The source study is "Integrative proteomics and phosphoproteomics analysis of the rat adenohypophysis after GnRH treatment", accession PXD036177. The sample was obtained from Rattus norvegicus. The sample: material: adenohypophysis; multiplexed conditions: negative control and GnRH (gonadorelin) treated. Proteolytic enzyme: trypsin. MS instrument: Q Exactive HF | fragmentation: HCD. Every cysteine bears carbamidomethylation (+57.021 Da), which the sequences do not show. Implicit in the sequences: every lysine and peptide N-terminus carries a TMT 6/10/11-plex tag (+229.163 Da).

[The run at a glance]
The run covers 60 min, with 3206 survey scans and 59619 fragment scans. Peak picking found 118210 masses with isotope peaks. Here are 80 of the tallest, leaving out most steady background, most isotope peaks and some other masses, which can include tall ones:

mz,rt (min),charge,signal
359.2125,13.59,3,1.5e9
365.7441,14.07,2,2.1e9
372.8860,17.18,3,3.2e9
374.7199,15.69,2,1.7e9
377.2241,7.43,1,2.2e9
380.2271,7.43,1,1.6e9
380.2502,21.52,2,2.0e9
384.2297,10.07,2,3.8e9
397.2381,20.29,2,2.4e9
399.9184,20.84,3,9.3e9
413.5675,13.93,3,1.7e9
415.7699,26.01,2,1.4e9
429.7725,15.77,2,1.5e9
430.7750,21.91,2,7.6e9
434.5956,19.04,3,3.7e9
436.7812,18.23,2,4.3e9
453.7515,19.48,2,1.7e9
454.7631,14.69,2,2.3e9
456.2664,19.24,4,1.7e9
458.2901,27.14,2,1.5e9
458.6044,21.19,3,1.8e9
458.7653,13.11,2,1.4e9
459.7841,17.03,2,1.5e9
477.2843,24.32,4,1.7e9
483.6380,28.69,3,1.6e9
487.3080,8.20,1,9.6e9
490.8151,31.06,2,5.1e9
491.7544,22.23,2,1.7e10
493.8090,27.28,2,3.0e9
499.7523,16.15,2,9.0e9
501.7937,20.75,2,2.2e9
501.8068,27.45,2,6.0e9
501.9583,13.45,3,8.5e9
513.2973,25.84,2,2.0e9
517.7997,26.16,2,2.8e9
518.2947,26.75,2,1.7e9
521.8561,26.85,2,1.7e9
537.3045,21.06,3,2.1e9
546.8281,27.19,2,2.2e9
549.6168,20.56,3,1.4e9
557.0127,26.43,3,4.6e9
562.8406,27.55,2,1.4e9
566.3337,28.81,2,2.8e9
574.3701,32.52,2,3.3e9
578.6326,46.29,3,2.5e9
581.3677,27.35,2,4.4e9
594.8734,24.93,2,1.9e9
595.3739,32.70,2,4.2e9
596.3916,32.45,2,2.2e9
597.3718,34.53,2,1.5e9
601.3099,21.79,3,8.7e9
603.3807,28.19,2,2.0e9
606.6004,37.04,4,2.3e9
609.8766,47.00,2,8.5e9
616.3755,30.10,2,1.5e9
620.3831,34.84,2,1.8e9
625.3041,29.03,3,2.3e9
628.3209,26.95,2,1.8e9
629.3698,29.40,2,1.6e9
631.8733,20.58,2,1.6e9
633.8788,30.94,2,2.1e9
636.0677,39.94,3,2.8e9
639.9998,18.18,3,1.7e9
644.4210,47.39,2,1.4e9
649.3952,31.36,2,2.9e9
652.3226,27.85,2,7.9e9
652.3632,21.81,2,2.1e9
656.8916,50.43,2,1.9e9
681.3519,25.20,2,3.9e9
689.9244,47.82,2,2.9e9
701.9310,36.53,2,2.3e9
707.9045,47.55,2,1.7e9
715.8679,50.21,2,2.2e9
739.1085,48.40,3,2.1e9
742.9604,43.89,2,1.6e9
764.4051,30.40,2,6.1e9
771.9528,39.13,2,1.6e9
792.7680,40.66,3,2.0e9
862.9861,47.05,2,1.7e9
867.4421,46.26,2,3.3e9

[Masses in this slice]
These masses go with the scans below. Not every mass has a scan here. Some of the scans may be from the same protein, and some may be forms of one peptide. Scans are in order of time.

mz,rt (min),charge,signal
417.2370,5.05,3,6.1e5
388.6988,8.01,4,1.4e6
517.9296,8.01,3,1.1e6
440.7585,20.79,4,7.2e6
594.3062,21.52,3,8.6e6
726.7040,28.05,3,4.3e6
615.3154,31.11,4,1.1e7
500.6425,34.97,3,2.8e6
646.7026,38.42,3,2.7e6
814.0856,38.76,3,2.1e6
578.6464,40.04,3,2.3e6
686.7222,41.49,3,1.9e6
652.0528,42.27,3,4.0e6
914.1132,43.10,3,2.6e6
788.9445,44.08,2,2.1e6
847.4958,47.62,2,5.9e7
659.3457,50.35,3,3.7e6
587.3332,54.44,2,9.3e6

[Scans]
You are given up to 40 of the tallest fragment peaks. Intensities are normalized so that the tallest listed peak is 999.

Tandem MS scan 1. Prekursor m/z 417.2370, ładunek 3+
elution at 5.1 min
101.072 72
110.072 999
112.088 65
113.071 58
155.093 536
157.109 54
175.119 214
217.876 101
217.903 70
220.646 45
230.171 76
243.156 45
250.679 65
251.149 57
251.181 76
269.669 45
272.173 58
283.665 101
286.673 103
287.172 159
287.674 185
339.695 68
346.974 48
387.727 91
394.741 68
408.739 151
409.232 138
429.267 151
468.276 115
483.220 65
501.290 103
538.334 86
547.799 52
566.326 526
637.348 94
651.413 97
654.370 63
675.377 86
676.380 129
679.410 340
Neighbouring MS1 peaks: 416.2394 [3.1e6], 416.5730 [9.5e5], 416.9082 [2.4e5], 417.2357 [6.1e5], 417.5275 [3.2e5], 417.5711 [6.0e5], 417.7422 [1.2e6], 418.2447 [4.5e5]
Peak labels:
ion	m/z
y1	175.119
y2	272.173
y5	654.370
b2	468.276
y1-18	157.109
y5-17	637.348
b4-18	675.377
imm Q	101.072
imm H	110.072
imm R-17	112.088
whole tag	230.171
Possible identities:
1. THQPERPR: 0.50
Protein: Zinc finger protein 219 (Zfp219, A6KEF7), if the peptide is right

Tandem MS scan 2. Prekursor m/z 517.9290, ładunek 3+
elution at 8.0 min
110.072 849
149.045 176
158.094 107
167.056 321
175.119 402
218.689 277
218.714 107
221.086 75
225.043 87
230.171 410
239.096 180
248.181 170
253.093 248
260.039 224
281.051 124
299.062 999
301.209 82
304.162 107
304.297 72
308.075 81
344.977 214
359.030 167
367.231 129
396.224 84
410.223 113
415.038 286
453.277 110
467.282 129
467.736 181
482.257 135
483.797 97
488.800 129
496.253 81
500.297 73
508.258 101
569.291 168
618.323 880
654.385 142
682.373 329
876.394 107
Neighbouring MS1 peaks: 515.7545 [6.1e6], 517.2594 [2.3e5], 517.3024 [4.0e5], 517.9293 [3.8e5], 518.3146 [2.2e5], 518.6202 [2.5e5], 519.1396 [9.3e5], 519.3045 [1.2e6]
Peak labels:
ion	m/z
y1	175.119
y6	618.323
b1	367.231
b2	482.257
b3	569.291
b4	682.373
b5(2+)	410.223
b6(2+)	467.736
y1-17	158.094
a4	654.385
imm H	110.072
whole tag	230.171
Possible identities:
1. HDSLHDPGTTSR: 0.99
Protein: Ankyrin repeat and sterile alpha motif domain containing 1A (Anks1a, A0A8I6AJG9)

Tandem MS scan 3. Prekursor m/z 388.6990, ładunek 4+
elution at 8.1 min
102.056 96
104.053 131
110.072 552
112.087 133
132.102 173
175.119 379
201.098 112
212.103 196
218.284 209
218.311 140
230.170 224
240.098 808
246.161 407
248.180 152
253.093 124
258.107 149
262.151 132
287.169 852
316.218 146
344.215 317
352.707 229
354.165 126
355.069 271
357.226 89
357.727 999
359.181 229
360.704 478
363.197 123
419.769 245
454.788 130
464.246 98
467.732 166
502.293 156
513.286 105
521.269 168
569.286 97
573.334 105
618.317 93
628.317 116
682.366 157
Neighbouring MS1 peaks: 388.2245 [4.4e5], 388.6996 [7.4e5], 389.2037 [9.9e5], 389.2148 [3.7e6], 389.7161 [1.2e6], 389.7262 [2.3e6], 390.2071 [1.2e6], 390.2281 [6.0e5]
The same neutral mass as scan 2, in a different charge state and at about the same time. The peaks in common include scan 2's b3, b4, b6(2+), y1 and y6.
Peak labels:
ion	m/z
y1	175.119
y2	262.151
y3	363.197
y4	464.246
y5	521.269
y6	618.317
b3	569.286
b4	682.366
b6(2+)	467.732
imm H	110.072
imm R-17	112.087
whole tag	230.170
Possible identities:
1. HDSLHDPGTTSR: 0.99
Protein: Ankyrin repeat and sterile alpha motif domain containing 1A (Anks1a, A0A8I6AJG9)

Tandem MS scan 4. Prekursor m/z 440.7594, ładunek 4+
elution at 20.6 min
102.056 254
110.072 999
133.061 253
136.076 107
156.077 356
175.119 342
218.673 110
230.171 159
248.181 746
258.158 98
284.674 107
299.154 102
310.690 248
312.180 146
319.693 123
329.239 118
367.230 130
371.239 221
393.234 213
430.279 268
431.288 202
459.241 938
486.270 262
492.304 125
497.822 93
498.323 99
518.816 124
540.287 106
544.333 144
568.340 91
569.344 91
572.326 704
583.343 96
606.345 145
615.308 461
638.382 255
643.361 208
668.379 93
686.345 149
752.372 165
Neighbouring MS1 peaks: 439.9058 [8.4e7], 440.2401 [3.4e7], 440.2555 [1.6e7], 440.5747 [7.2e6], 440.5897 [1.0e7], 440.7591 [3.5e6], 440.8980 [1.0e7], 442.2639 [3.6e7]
Peak labels:
ion	m/z
y1	175.119
y2	312.180
y4	540.287
b6(2+)	497.822
b9(2+)	668.379
imm E	102.056
imm H	110.072
whole tag	230.171
b6(2+) M+1	498.323
Possible identities:
1. RRPELIPEDLHR: 0.90
Protein: Rho guanine nucleotide exchange factor 12 (Arhgef12, Q5BMA6)

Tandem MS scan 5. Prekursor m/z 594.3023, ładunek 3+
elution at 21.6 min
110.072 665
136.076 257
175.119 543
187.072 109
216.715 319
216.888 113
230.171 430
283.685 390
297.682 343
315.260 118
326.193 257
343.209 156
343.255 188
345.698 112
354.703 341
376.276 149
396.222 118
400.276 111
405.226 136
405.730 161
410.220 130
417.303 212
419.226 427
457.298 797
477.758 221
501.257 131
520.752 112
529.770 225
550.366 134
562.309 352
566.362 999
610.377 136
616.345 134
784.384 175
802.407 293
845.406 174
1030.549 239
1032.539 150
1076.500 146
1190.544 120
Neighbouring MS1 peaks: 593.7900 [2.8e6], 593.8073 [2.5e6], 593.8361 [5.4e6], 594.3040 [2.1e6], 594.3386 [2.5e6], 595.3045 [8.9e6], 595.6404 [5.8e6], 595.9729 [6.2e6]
Peak labels:
ion	m/z
y1	376.276
y3	610.377
b8(2+)	520.752
imm H	110.072
whole tag	230.171
Possible identities:
1. ACHAGEGQMSFK: 0.90
Protein: Rho guanine nucleotide exchange factor 12 (Arhgef12, Q5BMA6)

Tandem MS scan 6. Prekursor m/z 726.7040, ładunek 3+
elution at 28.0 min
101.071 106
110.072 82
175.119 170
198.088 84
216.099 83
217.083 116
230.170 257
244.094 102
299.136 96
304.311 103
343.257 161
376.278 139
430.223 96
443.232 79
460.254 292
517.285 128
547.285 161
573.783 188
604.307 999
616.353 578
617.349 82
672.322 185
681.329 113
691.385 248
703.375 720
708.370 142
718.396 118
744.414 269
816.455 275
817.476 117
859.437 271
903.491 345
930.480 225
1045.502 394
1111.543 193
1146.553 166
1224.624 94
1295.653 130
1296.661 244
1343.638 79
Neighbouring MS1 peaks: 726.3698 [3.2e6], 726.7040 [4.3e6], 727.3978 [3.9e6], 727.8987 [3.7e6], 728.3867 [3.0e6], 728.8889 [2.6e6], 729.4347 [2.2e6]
Peak labels:
ion	m/z
y1	175.119
y5	547.285
y6	604.307
y7	703.375
y8	816.455
y9	903.491
b3	517.285
b4	616.353
b5	744.414
b6	859.437
b7	930.480
b8	1045.502
b9	1146.553
y4-17	443.232
b11-18	1343.638
int(QS-18)	198.088
int(QS)	216.099
int(DT)	217.083
int(QD)	244.094
imm Q	101.071
whole tag	230.170
Possible identities:
1. TEGVQDADTQSLVGSPSTR with an M+1 precursor: 0.99
Protein: Rho guanine nucleotide exchange factor 12 (Arhgef12, Q5BMA6)

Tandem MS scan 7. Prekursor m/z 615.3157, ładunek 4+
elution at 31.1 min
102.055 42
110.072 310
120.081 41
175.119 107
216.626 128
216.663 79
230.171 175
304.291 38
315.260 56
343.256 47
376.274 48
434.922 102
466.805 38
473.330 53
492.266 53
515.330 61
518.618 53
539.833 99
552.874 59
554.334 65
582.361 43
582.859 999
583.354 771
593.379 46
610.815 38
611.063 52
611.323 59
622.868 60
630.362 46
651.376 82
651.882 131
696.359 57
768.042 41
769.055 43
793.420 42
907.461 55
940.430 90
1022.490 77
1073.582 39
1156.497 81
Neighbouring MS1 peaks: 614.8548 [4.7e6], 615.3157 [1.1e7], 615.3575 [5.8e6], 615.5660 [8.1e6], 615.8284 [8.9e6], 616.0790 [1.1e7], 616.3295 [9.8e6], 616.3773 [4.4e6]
Peak labels:
ion	m/z
y1	376.274
y5(2+)	539.833
y6(2+)	583.354
y7(2+)	651.882
y7(3+)	434.922
b2	492.266
b4	696.359
b6	940.430
b8	1156.497
y4-17(2+)	466.805
prec-18(4+)	610.815
prec-17(4+)	611.063
imm E	102.055
imm H	110.072
imm F	120.081
whole tag	230.171
Possible identities:
1. FDFGEDSEHSEESKK: 0.99
Protein: SR-related and CTD-associated factor 8 (Scaf8, Q63623)
Likely also present: KEPFFHGHDNYDQLVR, 4+, precursor 615.83. Ions: y1 175.119, y4 515.330, y5 630.362, y6 793.420, y8 1022.490

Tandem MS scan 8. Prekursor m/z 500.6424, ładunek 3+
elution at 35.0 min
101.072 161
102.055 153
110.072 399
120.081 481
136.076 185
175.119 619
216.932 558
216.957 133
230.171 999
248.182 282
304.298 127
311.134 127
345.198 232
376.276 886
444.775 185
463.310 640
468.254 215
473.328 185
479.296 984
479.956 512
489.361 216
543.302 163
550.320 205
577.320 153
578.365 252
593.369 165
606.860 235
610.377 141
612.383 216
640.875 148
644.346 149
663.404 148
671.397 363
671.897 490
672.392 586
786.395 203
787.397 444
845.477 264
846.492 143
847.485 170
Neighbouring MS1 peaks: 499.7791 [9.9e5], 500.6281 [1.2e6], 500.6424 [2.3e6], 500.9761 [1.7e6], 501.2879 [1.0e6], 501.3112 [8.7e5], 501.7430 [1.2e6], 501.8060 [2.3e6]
Peak labels:
ion	m/z
y1	175.119
y6	612.383
y8(2+)	578.365
b1	345.198
b3(2+)	444.775
b6(2+)	550.320
b7(2+)	606.860
b8(2+)	663.404
whole tag	230.171
Possible identities:
1. DWKPGGIIR: 0.95
Protein: RNA helicase (Dhx58, D3ZD46)

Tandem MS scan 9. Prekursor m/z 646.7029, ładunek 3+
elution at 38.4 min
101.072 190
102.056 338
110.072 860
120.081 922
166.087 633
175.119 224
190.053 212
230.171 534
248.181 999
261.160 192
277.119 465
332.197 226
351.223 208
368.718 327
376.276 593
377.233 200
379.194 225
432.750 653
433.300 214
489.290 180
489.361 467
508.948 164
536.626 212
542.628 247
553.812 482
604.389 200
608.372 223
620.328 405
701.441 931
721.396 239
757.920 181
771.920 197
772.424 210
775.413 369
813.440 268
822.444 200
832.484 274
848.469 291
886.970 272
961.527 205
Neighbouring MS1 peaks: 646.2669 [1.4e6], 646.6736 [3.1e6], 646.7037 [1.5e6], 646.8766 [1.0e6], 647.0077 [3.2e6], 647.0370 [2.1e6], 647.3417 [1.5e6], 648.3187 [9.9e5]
Peak labels:
ion	m/z
y1	376.276
y2	489.361
y3	604.389
y4	701.441
y4(2+)	351.223
y5	832.484
y6	961.527
b3	608.372
b4(2+)	368.718
b5(2+)	432.750
b6(2+)	489.290
b7(2+)	553.812
imm Q	101.072
imm E	102.056
imm H	110.072
whole tag	230.171
Possible identities:
1. QIHQQLEMPDLK: 0.99
Protein: RNA helicase (Dhx58, D3ZD46)

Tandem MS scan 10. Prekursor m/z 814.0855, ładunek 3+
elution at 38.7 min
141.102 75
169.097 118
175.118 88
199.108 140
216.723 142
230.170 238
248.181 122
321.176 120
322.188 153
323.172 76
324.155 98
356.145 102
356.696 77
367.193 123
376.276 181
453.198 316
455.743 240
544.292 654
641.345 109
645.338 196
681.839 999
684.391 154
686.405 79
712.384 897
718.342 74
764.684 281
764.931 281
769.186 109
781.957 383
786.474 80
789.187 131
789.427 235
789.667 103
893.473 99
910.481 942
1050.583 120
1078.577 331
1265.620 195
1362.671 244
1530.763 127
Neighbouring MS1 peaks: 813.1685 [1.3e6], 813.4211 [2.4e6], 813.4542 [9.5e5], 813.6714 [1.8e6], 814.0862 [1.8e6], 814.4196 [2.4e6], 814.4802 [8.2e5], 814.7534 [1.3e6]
Peak labels:
ion	m/z
y1	175.118
y2	322.188
y5	645.338
y5(2+)	323.172
y8(2+)	455.743
y11	1265.620
y12	1362.671
y12(2+)	681.839
b3	544.292
b4	641.345
b5	712.384
b7	910.481
b9	1078.577
b13	1530.763
a5	684.391
a9	1050.583
int(PA-28)	141.102
int(PA)	169.097
int(PT)	199.108
int(PPE)	324.155
int(PEE)	356.145
int(PPEE)	453.198
whole tag	230.170
Possible identities:
1. EANPAPTPAPPEEPPAPPEFR: 0.99
Protein: Zinc finger protein 219 (Zfp219, A6KEF7)

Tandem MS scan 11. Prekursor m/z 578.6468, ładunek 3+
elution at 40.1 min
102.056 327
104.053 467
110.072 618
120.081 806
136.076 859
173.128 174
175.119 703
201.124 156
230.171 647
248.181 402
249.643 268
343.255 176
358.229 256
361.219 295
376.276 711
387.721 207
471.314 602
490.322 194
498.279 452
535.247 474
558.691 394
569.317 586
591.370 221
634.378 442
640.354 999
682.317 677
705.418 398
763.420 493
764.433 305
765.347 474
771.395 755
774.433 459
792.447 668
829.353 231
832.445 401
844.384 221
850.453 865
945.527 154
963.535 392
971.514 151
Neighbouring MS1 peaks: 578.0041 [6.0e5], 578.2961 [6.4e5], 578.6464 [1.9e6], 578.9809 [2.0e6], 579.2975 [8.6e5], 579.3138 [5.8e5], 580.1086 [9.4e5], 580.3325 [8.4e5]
Peak labels:
ion	m/z
y1	175.119
y3	361.219
y4	498.279
y4(2+)	249.643
y5	569.317
y6	640.354
y7	771.395
y9	971.514
b1	358.229
b2	471.314
b3	634.378
b4	763.420
b5	850.453
b6	963.535
b5-18	832.445
b6-18	945.527
int(SL-28)	173.128
int(SL)	201.124
imm E	102.056
imm M	104.053
imm H	110.072
imm Y	136.076
whole tag	230.171
Possible identities:
1. QLYESLMAAHVSR: 0.99
Protein: Protein MIX23 (Ccdc58_predicted, A6IRE1)

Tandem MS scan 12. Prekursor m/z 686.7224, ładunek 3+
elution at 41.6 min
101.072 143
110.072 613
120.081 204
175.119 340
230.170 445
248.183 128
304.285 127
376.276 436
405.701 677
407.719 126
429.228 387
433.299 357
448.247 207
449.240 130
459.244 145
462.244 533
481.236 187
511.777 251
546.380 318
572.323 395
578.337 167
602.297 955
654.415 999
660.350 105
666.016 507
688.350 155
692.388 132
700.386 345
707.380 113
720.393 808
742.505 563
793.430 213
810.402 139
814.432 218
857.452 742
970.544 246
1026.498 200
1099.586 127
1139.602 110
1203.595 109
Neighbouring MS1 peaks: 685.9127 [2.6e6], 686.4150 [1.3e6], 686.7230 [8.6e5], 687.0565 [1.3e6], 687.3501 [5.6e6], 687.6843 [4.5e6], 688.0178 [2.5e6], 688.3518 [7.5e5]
Peak labels:
ion	m/z
y1	376.276
y2	433.299
y3	546.380
y5	742.505
b5	810.402
b5(2+)	405.701
b6(2+)	462.244
b7(2+)	511.777
imm H	110.072
imm F	120.081
whole tag	230.170
Possible identities:
1. AEEHNIVFM(ox)PVIGK: 0.99
Protein: Tuftelin-interacting protein 11 (Tfip11, Q5U2Y6)
Likely also present: DGGLQNM(ox)ELHGMIMLR, 3+, precursor 687.35. Ions: y1 175.119, b3 459.244, b4 572.323, b5 700.386, y6 720.393, b6 814.432, y7 857.452, b9 1203.595

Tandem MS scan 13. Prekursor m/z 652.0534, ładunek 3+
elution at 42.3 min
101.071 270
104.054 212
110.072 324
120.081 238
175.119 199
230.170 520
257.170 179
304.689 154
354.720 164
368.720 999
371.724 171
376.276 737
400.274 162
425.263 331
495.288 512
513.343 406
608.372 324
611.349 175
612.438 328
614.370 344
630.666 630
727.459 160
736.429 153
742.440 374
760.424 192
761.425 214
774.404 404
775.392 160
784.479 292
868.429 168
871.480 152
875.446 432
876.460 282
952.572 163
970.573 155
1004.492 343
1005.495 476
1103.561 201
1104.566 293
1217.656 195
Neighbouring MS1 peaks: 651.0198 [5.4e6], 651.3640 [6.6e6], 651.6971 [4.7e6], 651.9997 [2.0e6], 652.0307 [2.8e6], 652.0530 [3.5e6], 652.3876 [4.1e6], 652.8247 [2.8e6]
Peak labels:
ion	m/z
y1	376.276
y2	513.343
y2(2+)	257.170
y5	742.440
y5(2+)	371.724
y6	871.480
b4	612.438
b5	727.459
b6	784.479
b8	970.573
b8-18	952.572
imm H	110.072
whole tag	230.170
Possible identities:
1. VLAVN(deam)GVSLEGATHK: 0.98
Protein: Tyrosine-protein phosphatase non-receptor type 13 (Ptpn13, G3V9S3)

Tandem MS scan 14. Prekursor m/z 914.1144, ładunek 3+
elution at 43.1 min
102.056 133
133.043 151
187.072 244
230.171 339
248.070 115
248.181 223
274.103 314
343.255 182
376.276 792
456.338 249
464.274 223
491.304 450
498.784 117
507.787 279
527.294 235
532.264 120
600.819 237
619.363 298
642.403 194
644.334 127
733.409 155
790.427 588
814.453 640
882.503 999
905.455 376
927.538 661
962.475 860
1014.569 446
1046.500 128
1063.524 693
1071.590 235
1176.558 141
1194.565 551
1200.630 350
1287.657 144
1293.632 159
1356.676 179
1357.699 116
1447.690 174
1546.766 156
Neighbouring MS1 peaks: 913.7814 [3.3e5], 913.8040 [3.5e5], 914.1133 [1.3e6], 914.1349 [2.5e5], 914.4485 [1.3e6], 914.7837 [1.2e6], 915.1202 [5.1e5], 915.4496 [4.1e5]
Peak labels:
ion	m/z
y1	376.276
y2	491.304
y3	619.363
y4	733.409
y5	790.427
y6	905.455
y7	962.475
y8	1063.524
y8(2+)	532.264
y9	1194.565
y10	1293.632
b1	343.255
b2	456.338
b4	642.403
b6	814.453
b7	927.538
b8	1014.569
b9	1071.590
b10	1200.630
b11	1287.657
b12	1447.690
b13	1546.766
y8-17	1046.500
y9-18	1176.558
int(GE)	187.072
int(SC)	248.070
int(SGE)	274.103
imm E	102.056
imm C(cam)	133.043
whole tag	230.171
Possible identities:
1. IIGEGDLSGESCVMTGDGNQDK: 0.99
Protein: Complement C8 alpha chain (C8a, D3ZWD6)

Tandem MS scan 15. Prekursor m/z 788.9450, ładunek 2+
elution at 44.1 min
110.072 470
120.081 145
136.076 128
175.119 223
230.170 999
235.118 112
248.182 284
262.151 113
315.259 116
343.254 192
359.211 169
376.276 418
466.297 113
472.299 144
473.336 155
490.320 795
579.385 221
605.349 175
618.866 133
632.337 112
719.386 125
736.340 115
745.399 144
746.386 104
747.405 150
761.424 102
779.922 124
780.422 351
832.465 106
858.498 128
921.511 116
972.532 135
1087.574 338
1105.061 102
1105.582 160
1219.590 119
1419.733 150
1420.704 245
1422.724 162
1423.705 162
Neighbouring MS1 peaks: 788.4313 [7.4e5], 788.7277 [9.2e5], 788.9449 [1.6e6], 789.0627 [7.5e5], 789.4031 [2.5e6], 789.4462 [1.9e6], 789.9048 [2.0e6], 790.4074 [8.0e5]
Peak labels:
ion	m/z
y1	376.276
y2	490.320
y3	605.349
y4	719.386
y5	832.465
y7	1105.582
b1	343.254
b2	472.299
b3	632.337
b4	745.399
b5	858.498
b6	972.532
b7	1087.574
a1	315.259
prec-18(2+)	779.922
prec-17(2+)	780.422
whole tag	230.170
Possible identities:
1. LECLLNN(deam)NK: 0.99
Protein: DDB1- and CUL4-associated factor 7 (Dcaf7, A6HJZ8)

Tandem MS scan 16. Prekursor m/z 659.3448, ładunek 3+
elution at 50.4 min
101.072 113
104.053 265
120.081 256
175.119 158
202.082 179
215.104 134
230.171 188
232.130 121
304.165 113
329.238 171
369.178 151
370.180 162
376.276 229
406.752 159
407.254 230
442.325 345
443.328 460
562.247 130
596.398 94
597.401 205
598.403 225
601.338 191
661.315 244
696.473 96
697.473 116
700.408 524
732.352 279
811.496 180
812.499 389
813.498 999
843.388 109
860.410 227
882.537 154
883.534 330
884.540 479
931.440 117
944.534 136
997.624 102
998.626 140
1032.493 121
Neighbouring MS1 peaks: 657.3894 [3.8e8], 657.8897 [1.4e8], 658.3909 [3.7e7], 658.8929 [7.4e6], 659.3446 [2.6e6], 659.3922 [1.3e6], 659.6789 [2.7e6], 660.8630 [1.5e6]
Peak labels:
ion	m/z
y1	175.119
y2	304.165
y4	562.247
y5	661.315
y6	732.352
y7	860.410
y8	931.440
y9	1032.493
b3	601.338
b4	700.408
b5	813.498
b6	944.534
y7-17	843.388
imm Q	101.072
imm M	104.053
whole tag	230.171
Possible identities:
1. IEEVLMTAQAVEEER: 0.99
Protein: Rho guanine nucleotide exchange factor 12 (Arhgef12, Q5BMA6)

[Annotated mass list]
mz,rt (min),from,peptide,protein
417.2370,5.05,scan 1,THQPERPR (uncertain),"Zfp219, if the peptide is right"
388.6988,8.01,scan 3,HDSLHDPGTTSR,Anks1a
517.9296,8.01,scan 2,HDSLHDPGTTSR,Anks1a
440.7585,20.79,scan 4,RRPELIPEDLHR,Arhgef12
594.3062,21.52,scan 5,ACHAGEGQMSFK,Arhgef12
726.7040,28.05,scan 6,TEGVQDADTQSLVGSPSTR with an M+1 precursor,Arhgef12
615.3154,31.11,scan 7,FDFGEDSEHSEESKK,Scaf8
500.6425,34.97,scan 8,DWKPGGIIR,Dhx58
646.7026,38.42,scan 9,QIHQQLEMPDLK,Dhx58
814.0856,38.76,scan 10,EANPAPTPAPPEEPPAPPEFR,Zfp219
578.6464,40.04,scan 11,QLYESLMAAHVSR,Protein MIX23 (A6IRE1)
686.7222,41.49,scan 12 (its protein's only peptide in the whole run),AEEHNIVFM(ox)PVIGK,Tfip11 (rests on one peptide)
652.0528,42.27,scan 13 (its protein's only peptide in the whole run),VLAVN(deam)GVSLEGATHK,Ptpn13 (rests on one peptide)
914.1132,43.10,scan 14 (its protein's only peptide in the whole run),IIGEGDLSGESCVMTGDGNQDK,C8a (rests on one peptide)
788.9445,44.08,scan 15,LECLLNN(deam)NK,Dcaf7
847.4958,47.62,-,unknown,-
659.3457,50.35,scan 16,IEEVLMTAQAVEEER,Arhgef12
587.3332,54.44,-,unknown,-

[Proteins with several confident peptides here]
- Scans 4, 5, 6 and 16: 4 peptides of Rho guanine nucleotide exchange factor 12 (Arhgef12, Q5BMA6). These scans cover residues 327-345, 451-462, 526-540 and 1307-1318 of its 1546 residues.
- Scans 8 and 9: 2 peptides of RNA helicase (Dhx58, D3ZD46). These scans cover residues 239-250 and 603-611 of its 678 residues.